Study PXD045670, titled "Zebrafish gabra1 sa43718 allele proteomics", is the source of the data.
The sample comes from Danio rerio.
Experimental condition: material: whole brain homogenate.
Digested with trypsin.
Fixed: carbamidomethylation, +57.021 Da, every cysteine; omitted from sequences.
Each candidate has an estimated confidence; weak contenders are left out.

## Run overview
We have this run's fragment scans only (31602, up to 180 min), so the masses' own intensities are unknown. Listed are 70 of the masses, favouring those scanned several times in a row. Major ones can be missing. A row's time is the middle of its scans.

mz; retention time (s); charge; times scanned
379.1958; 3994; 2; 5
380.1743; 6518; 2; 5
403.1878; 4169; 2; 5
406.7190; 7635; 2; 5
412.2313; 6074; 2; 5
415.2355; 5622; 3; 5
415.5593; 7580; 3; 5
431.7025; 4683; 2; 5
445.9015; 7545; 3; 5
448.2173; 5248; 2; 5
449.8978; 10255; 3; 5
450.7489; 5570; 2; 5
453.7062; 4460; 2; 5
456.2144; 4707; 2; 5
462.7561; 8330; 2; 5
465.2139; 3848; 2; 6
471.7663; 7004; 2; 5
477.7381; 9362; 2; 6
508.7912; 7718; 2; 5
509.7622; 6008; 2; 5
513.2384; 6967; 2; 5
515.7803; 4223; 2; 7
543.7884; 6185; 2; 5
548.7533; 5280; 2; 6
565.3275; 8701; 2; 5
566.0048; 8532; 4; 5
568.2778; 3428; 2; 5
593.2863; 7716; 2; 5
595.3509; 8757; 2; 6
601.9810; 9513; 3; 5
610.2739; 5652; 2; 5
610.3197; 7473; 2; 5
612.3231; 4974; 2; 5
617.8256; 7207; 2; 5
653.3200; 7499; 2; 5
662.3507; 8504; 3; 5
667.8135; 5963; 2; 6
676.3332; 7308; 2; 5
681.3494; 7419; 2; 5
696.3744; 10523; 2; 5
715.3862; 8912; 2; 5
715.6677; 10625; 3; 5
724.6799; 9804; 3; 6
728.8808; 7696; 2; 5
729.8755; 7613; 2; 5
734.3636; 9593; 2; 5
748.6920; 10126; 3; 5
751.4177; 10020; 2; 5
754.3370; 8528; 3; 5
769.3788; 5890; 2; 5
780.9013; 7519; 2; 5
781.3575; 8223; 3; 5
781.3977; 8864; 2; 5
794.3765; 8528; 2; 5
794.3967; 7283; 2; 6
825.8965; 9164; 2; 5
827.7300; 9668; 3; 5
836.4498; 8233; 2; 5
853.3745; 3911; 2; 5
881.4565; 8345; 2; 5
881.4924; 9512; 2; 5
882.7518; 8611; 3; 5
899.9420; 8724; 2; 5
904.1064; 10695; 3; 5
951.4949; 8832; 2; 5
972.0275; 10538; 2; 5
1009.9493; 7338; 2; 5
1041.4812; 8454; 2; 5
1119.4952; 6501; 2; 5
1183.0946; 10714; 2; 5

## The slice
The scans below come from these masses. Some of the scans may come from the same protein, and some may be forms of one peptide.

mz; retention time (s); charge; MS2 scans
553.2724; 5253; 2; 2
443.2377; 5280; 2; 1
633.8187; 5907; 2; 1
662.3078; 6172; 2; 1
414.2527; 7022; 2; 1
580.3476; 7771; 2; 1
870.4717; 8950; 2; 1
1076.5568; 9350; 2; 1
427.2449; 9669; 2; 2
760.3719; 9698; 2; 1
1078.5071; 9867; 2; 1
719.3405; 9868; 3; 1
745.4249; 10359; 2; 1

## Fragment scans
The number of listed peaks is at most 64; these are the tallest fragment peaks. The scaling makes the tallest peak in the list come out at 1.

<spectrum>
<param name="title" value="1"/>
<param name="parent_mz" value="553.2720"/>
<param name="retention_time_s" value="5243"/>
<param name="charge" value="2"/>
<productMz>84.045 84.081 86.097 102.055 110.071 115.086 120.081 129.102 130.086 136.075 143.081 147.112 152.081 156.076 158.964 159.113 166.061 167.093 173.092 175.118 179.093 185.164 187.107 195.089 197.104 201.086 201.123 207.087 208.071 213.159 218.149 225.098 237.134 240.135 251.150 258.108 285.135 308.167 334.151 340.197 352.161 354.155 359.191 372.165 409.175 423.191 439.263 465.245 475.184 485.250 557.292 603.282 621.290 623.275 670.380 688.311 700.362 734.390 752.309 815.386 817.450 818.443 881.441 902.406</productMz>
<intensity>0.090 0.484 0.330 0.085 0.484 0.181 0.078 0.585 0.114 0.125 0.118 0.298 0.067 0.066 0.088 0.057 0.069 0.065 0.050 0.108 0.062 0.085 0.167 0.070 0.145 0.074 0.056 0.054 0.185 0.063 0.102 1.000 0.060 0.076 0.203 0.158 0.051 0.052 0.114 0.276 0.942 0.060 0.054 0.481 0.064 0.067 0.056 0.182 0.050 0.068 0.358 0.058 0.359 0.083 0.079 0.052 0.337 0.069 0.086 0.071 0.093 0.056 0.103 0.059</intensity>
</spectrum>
First choice: SHFIPTM(ox)EK (prob. 99%)
Source protein: Ryanodine receptor 1b isoform X4 (ryr1b, A0AC58HUC9)
Annotation: y1 = 147.112, y3 = 423.191, y5 = 621.290, y7 = 881.441, b2 = 225.098, b3 = 372.165, b4 = 485.250, y1-H2O = 129.102, y1-NH3 = 130.086, y3-CH4SO = 359.191, y5-CH4SO = 557.292, y5-H2O = 603.282, y6-CH4SO = 670.380, y7-CH4SO = 817.450, b2-H2O = 207.087, b3-H2O = 354.155, a2 = 197.104, int. PTM(ox)E = 475.184, immonium E-H2O = 84.045, immonium K-NH3 = 84.081, immonium L/I = 86.097, immonium E = 102.055, immonium H = 110.071, immonium F = 120.081

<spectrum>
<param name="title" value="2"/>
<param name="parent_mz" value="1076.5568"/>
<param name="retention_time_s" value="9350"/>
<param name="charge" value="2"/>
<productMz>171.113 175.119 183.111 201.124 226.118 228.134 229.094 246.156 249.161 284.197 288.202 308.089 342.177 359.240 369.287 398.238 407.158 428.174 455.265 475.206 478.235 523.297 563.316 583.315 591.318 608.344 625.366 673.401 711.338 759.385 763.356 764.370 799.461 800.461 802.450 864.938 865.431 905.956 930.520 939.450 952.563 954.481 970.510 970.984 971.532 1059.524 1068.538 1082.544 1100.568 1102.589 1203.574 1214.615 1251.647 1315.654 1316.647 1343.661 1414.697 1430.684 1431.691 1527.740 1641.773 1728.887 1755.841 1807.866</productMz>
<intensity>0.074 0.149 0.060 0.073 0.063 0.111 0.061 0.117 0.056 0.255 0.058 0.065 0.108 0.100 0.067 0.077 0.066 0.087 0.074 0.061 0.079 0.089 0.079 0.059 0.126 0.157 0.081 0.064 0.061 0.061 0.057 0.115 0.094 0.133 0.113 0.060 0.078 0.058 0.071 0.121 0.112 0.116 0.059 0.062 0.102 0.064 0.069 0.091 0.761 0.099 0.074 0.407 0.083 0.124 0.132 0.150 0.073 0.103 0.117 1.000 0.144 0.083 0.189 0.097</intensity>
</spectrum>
First choice: LGLINNPSENPSNENSLIAR (prob. 99%)
Source protein: UDP-glucose ceramide glucosyltransferase-like 1 (uggt1, A0A8M9QEQ5)
Annotation: y1 = 175.119, y2 = 246.156, y3 = 359.240, y6 = 673.401, y7 = 802.450, y10 = 1100.568, y11 = 1214.615, y12 = 1343.661, y13 = 1430.684, y14 = 1527.740, y14++ = 764.370, y15 = 1641.773, y16 = 1755.841, b2 = 171.113, b3 = 284.197, b6 = 625.366, b6-NH3 = 608.344, int. SL-H2O = 183.111, int. SL = 201.124, int. IN = 228.134, int. NN = 229.094, int. INN = 342.177, int. GLIN = 398.238, int. LINN = 455.265, y13 13C = 1431.691

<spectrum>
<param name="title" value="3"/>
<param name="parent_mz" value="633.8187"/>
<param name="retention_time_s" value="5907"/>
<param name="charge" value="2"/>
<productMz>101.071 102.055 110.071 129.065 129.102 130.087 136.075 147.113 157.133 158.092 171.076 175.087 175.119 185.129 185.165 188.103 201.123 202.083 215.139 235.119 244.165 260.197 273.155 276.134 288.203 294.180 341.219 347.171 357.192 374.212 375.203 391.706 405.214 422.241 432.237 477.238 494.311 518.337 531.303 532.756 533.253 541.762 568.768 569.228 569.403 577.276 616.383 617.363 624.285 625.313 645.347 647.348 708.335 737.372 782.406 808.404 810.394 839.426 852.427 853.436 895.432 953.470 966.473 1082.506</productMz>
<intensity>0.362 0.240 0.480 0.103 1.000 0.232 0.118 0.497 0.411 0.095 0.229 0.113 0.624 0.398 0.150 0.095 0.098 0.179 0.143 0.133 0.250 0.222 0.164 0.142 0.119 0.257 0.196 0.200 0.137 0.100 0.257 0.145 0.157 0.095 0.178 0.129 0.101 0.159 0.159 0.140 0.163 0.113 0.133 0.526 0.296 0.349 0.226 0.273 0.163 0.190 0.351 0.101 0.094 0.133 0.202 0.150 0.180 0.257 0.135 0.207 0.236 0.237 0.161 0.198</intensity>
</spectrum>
First choice: LAENGHNVWAR (prob. 99%)
Source protein: Ryanodine receptor 1b isoform X4 (ryr1b, A0AC58HUC9)
Annotation: y1 = 175.119, y3 = 432.237, y4 = 531.303, y5 = 645.347, y6 = 782.406, y6++ = 391.706, y7 = 839.426, y8 = 953.470, y8++ = 477.238, y9 = 1082.506, y9++ = 541.762, y10++ = 577.276, b2 = 185.129, y1-NH3 = 158.092, y9-H2O++ = 532.756, y10-NH3++ = 568.768, a2 = 157.133, p-NH3++ = 625.313, int. VWA = 357.192, immonium E = 102.055, immonium H = 110.071

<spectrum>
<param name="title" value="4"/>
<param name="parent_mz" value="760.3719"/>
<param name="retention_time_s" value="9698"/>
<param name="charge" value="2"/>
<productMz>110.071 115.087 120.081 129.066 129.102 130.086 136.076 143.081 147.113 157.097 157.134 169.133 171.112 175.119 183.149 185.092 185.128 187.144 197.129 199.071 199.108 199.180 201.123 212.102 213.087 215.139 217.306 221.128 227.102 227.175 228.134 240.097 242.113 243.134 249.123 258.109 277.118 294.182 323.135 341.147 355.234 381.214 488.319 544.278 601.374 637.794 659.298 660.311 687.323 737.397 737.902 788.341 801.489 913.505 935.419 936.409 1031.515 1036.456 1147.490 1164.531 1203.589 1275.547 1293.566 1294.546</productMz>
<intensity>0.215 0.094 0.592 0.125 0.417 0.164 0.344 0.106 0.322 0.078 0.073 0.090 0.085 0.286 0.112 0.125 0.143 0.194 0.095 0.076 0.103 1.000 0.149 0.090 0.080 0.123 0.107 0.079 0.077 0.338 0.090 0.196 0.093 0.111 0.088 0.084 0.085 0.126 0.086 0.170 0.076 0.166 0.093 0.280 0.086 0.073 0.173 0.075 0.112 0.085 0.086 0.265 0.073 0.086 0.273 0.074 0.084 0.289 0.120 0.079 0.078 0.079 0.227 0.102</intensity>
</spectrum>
First choice: LIEQTFEDYSFK (prob. 99%)
Source protein: Insulin-like growth factor 2 mRNA-binding protein 2a (igf2bp2a, A0A0B4J1B0)
Annotation: y1 = 147.113, y2 = 294.182, y3 = 381.214, y4 = 544.278, y5 = 659.298, y6 = 788.341, y7 = 935.419, y8 = 1036.456, y9 = 1164.531, y10 = 1293.566, b2 = 227.175, y1-H2O = 129.102, y1-NH3 = 130.086, y9-NH3 = 1147.490, y10-H2O = 1275.547, a2 = 199.180, int. IE-CO = 215.139, int. TF-CO = 221.128, int. EQ-H2O = 240.097, int. IE = 243.134, int. TF = 249.123, int. EQ = 258.109, int. FE = 277.118, immonium F = 120.081, immonium Y = 136.076

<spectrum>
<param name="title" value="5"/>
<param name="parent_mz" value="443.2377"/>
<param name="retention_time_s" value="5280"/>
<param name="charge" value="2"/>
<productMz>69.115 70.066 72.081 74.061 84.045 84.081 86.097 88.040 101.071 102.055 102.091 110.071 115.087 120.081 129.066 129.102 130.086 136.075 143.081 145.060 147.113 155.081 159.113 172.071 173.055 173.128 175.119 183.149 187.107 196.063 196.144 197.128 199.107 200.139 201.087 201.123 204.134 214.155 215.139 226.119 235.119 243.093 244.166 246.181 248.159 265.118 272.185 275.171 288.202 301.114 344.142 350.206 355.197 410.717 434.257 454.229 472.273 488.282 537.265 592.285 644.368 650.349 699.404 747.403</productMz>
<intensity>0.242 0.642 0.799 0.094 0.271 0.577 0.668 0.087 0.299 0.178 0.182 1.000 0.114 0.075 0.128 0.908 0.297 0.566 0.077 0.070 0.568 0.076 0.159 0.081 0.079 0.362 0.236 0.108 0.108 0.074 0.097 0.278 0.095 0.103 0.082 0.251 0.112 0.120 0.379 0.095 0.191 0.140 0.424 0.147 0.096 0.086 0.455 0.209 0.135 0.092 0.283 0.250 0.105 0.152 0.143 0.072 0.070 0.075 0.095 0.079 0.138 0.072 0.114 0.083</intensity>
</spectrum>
First choice: DGQIVEPK (prob. 60%); alternatively HPLFDAGK with an M+1 precursor (prob. 10%)
Source protein: Ryanodine receptor 1b isoform X4 (ryr1b, A0AC58HUC9), if the peptide is right
Annotation (best match): y1 = 147.113, y2 = 244.166, y4 = 472.273, b2 = 173.055, b3 = 301.114, y1-H2O = 129.102, y1-NH3 = 130.086, y3-H2O = 355.197, a1 = 88.040, a2 = 145.060, immonium P = 70.066, immonium V = 72.081, immonium E-H2O = 84.045, immonium K-NH3 = 84.081, immonium L/I = 86.097, immonium Q = 101.071, immonium E = 102.055

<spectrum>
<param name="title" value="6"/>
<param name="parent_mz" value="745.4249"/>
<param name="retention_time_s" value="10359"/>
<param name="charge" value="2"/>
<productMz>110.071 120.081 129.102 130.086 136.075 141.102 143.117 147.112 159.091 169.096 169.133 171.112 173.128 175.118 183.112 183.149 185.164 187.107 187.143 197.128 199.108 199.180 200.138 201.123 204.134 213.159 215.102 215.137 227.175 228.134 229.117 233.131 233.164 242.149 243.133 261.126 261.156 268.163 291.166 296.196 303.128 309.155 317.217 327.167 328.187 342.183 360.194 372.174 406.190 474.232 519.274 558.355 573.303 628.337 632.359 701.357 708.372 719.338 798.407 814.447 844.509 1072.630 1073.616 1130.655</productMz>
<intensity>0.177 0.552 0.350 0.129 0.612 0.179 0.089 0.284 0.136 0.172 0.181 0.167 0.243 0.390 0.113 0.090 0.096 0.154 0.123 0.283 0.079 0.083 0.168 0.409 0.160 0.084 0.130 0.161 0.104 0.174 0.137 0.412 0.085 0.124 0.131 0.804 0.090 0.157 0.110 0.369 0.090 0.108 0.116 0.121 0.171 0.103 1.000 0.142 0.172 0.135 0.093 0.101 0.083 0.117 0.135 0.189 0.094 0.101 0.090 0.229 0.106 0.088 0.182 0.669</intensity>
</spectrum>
First choice: M(ox)LVPTQFVGAIIGK (prob. 90%)
Source protein: Insulin-like growth factor 2 mRNA-binding protein 2a (igf2bp2a, A0A0B4J1B0)
Annotation: y1 = 147.112, y2 = 204.134, y3 = 317.217, y6 = 558.355, y11 = 1130.655, b2 = 261.126, b3 = 360.194, y1-H2O = 129.102, y1-NH3 = 130.086, y2-NH3 = 187.107, b2-CH4SO = 197.128, b3-CH4SO = 296.196, b3-H2O = 342.183, a2 = 233.131, int. VGA = 228.134, int. GAI = 242.149, int. PTQ-H2O = 309.155, int. PTQ = 327.167, int. PTQF = 474.232, int. PTQFV = 573.303, immonium F = 120.081
Further peaks fit a co-eluting peptide: TSNIDLVLLIDGSK [z=2] - y3 = 291.166, b3 = 303.128, y4 = 406.190, y5 = 519.274, y6 = 632.359, y8 = 844.509

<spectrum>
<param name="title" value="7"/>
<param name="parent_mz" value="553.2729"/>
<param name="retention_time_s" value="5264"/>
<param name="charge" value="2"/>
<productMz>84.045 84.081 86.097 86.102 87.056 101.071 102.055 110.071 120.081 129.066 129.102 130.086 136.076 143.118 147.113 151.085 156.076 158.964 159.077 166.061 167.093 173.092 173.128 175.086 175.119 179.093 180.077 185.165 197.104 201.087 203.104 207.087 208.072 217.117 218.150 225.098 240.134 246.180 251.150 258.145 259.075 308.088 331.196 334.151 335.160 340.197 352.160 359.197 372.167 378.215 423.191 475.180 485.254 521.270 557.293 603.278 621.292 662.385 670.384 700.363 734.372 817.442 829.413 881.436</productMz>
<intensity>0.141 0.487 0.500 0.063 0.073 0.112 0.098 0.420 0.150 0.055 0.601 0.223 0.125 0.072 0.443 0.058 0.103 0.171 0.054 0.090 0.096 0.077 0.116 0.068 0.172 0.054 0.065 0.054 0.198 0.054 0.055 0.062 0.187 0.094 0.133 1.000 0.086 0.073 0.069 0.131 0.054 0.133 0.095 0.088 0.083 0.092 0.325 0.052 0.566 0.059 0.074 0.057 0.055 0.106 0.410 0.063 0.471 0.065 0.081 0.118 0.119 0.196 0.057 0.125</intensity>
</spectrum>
The same precursor as scan 1 and at about the same time. Shared peaks include scan 1's b2, b3, b4, y1, y3, y5 and y7.
First choice: SHFIPTM(ox)EK (prob. 99%)
Source protein: Ryanodine receptor 1b isoform X4 (ryr1b, A0AC58HUC9)
Annotation: y1 = 147.113, y3 = 423.191, y5 = 621.292, y6 = 734.372, y7 = 881.436, b2 = 225.098, b3 = 372.167, b4 = 485.254, y1-H2O = 129.102, y1-NH3 = 130.086, y2-H2O = 258.145, y5-CH4SO = 557.293, y5-H2O = 603.278, y7-CH4SO = 817.442, b2-H2O = 207.087, a2 = 197.104, p-CH4SO++ = 521.270, immonium E-H2O = 84.045, immonium K-NH3 = 84.081, immonium L/I = 86.097, immonium E = 102.055, immonium H = 110.071, immonium F = 120.081

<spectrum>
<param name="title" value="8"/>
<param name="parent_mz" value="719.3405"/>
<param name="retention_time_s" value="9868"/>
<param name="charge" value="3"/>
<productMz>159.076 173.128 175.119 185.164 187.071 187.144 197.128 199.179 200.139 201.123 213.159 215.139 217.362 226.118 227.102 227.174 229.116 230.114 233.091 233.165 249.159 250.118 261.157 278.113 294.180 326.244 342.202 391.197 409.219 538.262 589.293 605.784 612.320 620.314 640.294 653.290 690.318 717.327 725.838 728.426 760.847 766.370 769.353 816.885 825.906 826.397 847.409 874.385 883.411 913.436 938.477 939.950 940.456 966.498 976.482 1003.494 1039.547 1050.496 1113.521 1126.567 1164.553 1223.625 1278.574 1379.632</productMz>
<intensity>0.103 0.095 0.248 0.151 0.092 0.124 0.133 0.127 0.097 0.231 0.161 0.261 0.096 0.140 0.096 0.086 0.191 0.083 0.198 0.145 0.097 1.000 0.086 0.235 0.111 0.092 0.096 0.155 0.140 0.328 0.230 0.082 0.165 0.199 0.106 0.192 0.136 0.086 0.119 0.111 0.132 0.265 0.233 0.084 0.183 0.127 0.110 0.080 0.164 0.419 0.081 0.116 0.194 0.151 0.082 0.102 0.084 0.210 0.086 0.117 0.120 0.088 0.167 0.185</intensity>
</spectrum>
First choice: NYLDLSATNNHFIDEYAR (prob. 99%)
Source protein: UDP-glucose ceramide glucosyltransferase-like 1 (uggt1, A0A8M9QEQ5)
Annotation: y1 = 175.119, y3 = 409.219, y4 = 538.262, y5 = 653.290, y6 = 766.370, y7 = 913.436, y8 = 1050.496, y10 = 1278.574, y11 = 1379.632, y11++ = 690.318, y12++ = 725.838, y13++ = 769.353, y15++ = 883.411, y16++ = 939.950, b2 = 278.113, b3 = 391.197, y12-NH3++ = 717.327, y13-NH3++ = 760.847, y14-H2O++ = 816.885, a2 = 250.118, int. SA = 159.076, int. LS-CO = 173.128, int. LS = 201.123, int. LD = 229.116, int. FI-CO = 233.165, int. FI = 261.157, int. LDL = 342.202, y16++ 13C = 940.456

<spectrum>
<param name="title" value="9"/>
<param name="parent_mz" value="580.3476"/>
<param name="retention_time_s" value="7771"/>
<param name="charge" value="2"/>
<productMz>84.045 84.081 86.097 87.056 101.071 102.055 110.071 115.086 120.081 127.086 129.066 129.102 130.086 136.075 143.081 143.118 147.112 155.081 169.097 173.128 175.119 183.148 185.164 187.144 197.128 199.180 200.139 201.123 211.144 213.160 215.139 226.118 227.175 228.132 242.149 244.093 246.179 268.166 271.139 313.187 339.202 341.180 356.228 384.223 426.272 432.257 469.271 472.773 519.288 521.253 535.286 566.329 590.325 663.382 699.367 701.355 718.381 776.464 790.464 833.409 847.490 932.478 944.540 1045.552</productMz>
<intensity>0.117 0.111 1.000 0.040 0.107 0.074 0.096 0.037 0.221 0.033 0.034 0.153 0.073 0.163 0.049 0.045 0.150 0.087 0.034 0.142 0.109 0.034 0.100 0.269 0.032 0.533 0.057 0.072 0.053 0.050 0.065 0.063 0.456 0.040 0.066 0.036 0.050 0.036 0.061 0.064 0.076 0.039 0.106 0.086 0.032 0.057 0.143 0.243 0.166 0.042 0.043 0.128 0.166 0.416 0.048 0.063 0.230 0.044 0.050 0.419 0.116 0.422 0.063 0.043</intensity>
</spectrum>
First choice: AAAGLLPPPPAGK (prob. 99%)
Source protein: Adaptin ear-binding coat-associated protein 2 (necap2, F1RAQ5)
Annotation: y1 = 147.112, y5 = 469.271, y6 = 566.329, y7 = 663.382, y8 = 776.464, b2 = 143.081, b4 = 271.139, b5 = 384.223, y1-H2O = 129.102, y1-NH3 = 130.086, a2 = 115.086, a5 = 356.228, int. PAG = 226.118, int. AGL = 242.149, int. AAGL = 313.187, immonium K-NH3 = 84.081, immonium L/I = 86.097
Further peaks fit a co-eluting peptide: ILVDQASGLSR [z=2] - y1 = 175.119, b2 = 227.175, y4 = 432.257, y5 = 519.288, y6 = 590.325, y7 = 718.381, y8 = 833.409, y9 = 932.478

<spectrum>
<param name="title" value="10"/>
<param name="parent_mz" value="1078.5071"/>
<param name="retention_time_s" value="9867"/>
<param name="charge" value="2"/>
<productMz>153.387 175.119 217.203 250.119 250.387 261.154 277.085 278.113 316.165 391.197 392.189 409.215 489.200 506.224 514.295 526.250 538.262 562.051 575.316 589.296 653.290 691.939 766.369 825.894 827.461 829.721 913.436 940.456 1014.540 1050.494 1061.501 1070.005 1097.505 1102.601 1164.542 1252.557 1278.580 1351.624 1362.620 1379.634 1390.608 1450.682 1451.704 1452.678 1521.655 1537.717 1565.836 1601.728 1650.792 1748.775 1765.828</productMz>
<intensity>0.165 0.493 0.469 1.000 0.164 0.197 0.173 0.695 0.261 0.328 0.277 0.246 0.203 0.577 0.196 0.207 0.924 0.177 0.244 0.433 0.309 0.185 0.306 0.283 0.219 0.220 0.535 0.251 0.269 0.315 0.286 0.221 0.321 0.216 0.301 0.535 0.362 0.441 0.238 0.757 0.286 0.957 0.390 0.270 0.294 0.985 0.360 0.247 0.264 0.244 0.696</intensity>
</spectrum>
The same neutral mass as scan 8, at another charge and at about the same time. The peaks in common include that scan's y3, y4, y5, y6, y7, y8, y10 and y11.
First choice: NYLDLSATNNHFIDEYAR (prob. 99%)
Source protein: UDP-glucose ceramide glucosyltransferase-like 1 (uggt1, A0A8M9QEQ5)
Annotation: y1 = 175.119, y3 = 409.215, y4 = 538.262, y5 = 653.290, y6 = 766.369, y7 = 913.436, y8 = 1050.494, y9 = 1164.542, y10 = 1278.580, y11 = 1379.634, y12 = 1450.682, y13 = 1537.717, y14 = 1650.792, y14++ = 825.894, y15 = 1765.828, b2 = 278.113, b3 = 391.197, b4 = 506.224, y3-NH3 = 392.189, y11-NH3 = 1362.620, y15-NH3 = 1748.775, b4-NH3 = 489.200, b14-NH3 = 1601.728, a2 = 250.119, p-NH3++ = 1070.005

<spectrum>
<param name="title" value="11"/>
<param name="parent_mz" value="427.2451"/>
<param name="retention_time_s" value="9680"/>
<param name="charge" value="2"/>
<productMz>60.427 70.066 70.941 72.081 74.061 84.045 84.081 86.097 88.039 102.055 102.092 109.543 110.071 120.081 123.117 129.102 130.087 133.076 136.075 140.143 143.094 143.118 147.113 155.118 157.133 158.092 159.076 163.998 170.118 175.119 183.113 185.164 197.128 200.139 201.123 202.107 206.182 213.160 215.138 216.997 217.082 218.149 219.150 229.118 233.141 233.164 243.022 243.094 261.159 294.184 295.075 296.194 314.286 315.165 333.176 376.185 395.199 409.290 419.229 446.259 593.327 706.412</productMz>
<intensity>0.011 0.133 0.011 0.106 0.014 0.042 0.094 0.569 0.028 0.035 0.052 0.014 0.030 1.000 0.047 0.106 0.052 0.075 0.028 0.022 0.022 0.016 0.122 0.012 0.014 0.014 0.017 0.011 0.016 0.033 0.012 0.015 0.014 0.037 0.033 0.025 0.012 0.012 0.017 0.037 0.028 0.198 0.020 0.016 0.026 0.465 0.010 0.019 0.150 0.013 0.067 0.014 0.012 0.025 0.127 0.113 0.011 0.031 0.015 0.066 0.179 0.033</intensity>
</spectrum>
First choice: FLFLDAK (prob. 99%)
Source protein: UDP-glucose ceramide glucosyltransferase-like 1 (uggt1, A0A8M9QEQ5)
Annotation: y1 = 147.113, y2 = 218.149, y3 = 333.176, y4 = 446.259, y5 = 593.327, y6 = 706.412, b2 = 261.159, y1-H2O = 129.102, y1-NH3 = 130.087, y2-H2O = 200.139, y2-NH3 = 201.123, y3-H2O = 315.165, a2 = 233.164, int. LD = 229.118, int. FLD = 376.185, immonium K-NH3 = 84.081, immonium L/I = 86.097, immonium D = 88.039, immonium F = 120.081, y2 13C = 219.150

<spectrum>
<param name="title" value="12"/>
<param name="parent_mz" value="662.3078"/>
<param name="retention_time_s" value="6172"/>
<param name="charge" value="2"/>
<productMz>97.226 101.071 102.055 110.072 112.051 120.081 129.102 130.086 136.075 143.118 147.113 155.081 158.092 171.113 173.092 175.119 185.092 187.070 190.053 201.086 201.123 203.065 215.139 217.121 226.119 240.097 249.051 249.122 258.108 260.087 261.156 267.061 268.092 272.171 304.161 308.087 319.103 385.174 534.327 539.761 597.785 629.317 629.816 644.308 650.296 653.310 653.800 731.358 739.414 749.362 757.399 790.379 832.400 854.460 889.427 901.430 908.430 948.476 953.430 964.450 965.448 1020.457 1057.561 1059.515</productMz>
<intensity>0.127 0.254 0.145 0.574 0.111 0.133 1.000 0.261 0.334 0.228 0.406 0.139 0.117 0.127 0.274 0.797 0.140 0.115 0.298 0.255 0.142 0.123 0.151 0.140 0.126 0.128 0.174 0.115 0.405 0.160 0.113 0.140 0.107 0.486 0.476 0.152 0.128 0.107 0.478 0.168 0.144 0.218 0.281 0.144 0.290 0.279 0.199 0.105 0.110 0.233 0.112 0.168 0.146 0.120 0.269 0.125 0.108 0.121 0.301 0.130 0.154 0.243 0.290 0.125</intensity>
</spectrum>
First choice: AEGLGM(ox)VSEEGTK (prob. 85%)
Source protein: Ryanodine receptor 1b isoform X4 (ryr1b, A0AC58HUC9)
Annotation: y1 = 147.113, y6 = 650.296, y7 = 749.362, y9 = 953.430, b2 = 201.086, b3 = 258.108, y1-H2O = 129.102, y1-NH3 = 130.086, y7-H2O = 731.358, y8-CH4SO = 832.400, y9-CH4SO = 889.427, b3-H2O = 240.097, a2 = 173.092, p-H2O++ = 653.310, p-NH3++ = 653.800, immonium E = 102.055

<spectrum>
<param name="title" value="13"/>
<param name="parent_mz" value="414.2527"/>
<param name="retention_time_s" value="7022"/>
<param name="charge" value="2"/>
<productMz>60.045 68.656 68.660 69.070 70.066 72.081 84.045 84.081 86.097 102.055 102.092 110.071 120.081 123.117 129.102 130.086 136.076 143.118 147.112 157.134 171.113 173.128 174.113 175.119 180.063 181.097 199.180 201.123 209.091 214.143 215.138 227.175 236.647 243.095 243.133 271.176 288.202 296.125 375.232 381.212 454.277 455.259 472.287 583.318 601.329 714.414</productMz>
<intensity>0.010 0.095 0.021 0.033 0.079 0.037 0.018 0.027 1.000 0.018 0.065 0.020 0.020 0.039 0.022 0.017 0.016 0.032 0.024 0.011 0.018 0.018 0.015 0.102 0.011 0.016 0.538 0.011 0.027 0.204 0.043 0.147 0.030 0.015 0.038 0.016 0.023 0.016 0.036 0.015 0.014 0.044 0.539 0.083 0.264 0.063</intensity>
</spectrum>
First choice: IIEPISR (prob. 95%)
Source protein: Meckelin isoform X1 (tmem67, E9QB24)
Annotation: y1 = 175.119, y3 = 375.232, y4 = 472.287, y4++ = 236.647, y5 = 601.329, y6 = 714.414, b2 = 227.175, y4-H2O = 454.277, y4-NH3 = 455.259, y5-H2O = 583.318, a2 = 199.180, int. IS-CO = 173.128, int. IS = 201.123, int. IE-CO = 215.138, int. IE = 243.133, immonium S = 60.045, immonium P = 70.066, immonium E-H2O = 84.045, immonium L/I = 86.097, immonium E = 102.055

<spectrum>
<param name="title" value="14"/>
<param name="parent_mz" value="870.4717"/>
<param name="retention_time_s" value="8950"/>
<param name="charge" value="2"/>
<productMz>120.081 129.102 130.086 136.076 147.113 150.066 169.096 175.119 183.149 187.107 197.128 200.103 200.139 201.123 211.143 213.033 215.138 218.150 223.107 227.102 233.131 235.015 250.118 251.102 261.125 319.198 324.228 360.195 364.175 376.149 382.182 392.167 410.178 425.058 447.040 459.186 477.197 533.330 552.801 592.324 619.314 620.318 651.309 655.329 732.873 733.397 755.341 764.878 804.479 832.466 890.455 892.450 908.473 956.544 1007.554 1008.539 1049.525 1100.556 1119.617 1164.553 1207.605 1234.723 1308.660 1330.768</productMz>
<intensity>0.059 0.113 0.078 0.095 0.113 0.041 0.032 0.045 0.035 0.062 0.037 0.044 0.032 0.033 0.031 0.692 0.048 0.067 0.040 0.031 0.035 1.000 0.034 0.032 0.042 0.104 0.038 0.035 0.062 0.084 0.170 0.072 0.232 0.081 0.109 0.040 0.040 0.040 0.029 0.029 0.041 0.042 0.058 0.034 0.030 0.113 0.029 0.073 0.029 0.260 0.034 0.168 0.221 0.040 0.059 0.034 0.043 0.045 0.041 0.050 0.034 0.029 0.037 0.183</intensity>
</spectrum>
First choice: GGGTHPLLVPYDTLTAK (prob. 99%)
Source protein: Ryanodine receptor 1b isoform X4 (ryr1b, A0AC58HUC9)
Annotation: y1 = 147.113, y2 = 218.150, y3 = 319.198, y5 = 533.330, y8 = 908.473, y12 = 1330.768, b5 = 410.178, b7 = 620.318, b8 = 733.397, b9 = 832.466, b12 = 1207.605, b13 = 1308.660, y1-H2O = 129.102, y1-NH3 = 130.086, y2-H2O = 200.139, y2-NH3 = 201.123, y8-H2O = 890.455, b5-H2O = 392.167, a5 = 382.182, a7 = 592.324, a9 = 804.479, int. PLL = 324.228, int. PYD = 376.149, int. PYDT = 477.197, immonium Y = 136.076

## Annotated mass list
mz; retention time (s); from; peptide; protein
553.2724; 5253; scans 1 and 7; SHFIPTM(ox)EK; ryr1b
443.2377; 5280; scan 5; DGQIVEPK (uncertain); ryr1b, if the peptide is right
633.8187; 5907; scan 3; LAENGHNVWAR; ryr1b
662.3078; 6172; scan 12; AEGLGM(ox)VSEEGTK; ryr1b
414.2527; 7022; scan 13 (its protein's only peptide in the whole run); IIEPISR; tmem67 (rests on one peptide)
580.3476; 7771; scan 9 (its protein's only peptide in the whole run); AAAGLLPPPPAGK; necap2 (rests on one peptide)
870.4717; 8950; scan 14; GGGTHPLLVPYDTLTAK; ryr1b
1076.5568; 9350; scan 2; LGLINNPSENPSNENSLIAR; uggt1
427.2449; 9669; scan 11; FLFLDAK; uggt1
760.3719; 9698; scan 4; LIEQTFEDYSFK; igf2bp2a
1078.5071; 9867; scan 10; NYLDLSATNNHFIDEYAR; uggt1
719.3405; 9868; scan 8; NYLDLSATNNHFIDEYAR; uggt1
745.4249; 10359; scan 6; M(ox)LVPTQFVGAIIGK; igf2bp2a

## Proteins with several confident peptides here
- Scans 1, 3, 7, 12 and 14: 4 peptides of Ryanodine receptor 1b isoform X4 (ryr1b, A0AC58HUC9). These scans cover residues 995-1005, 2929-2945, 3382-3390 and 3882-3894 of its 5103 residues. Scan 5 may belong here too.
- Scans 2, 8, 10 and 11: 3 peptides of UDP-glucose ceramide glucosyltransferase-like 1 (uggt1, A0A8M9QEQ5). These scans cover residues 699-723 and 787-806 of its 1550 residues.
- Scans 4 and 6: 2 peptides of Insulin-like growth factor 2 mRNA-binding protein 2a (igf2bp2a, A0A0B4J1B0). These scans cover residues 139-150 and 202-215 of its 607 residues.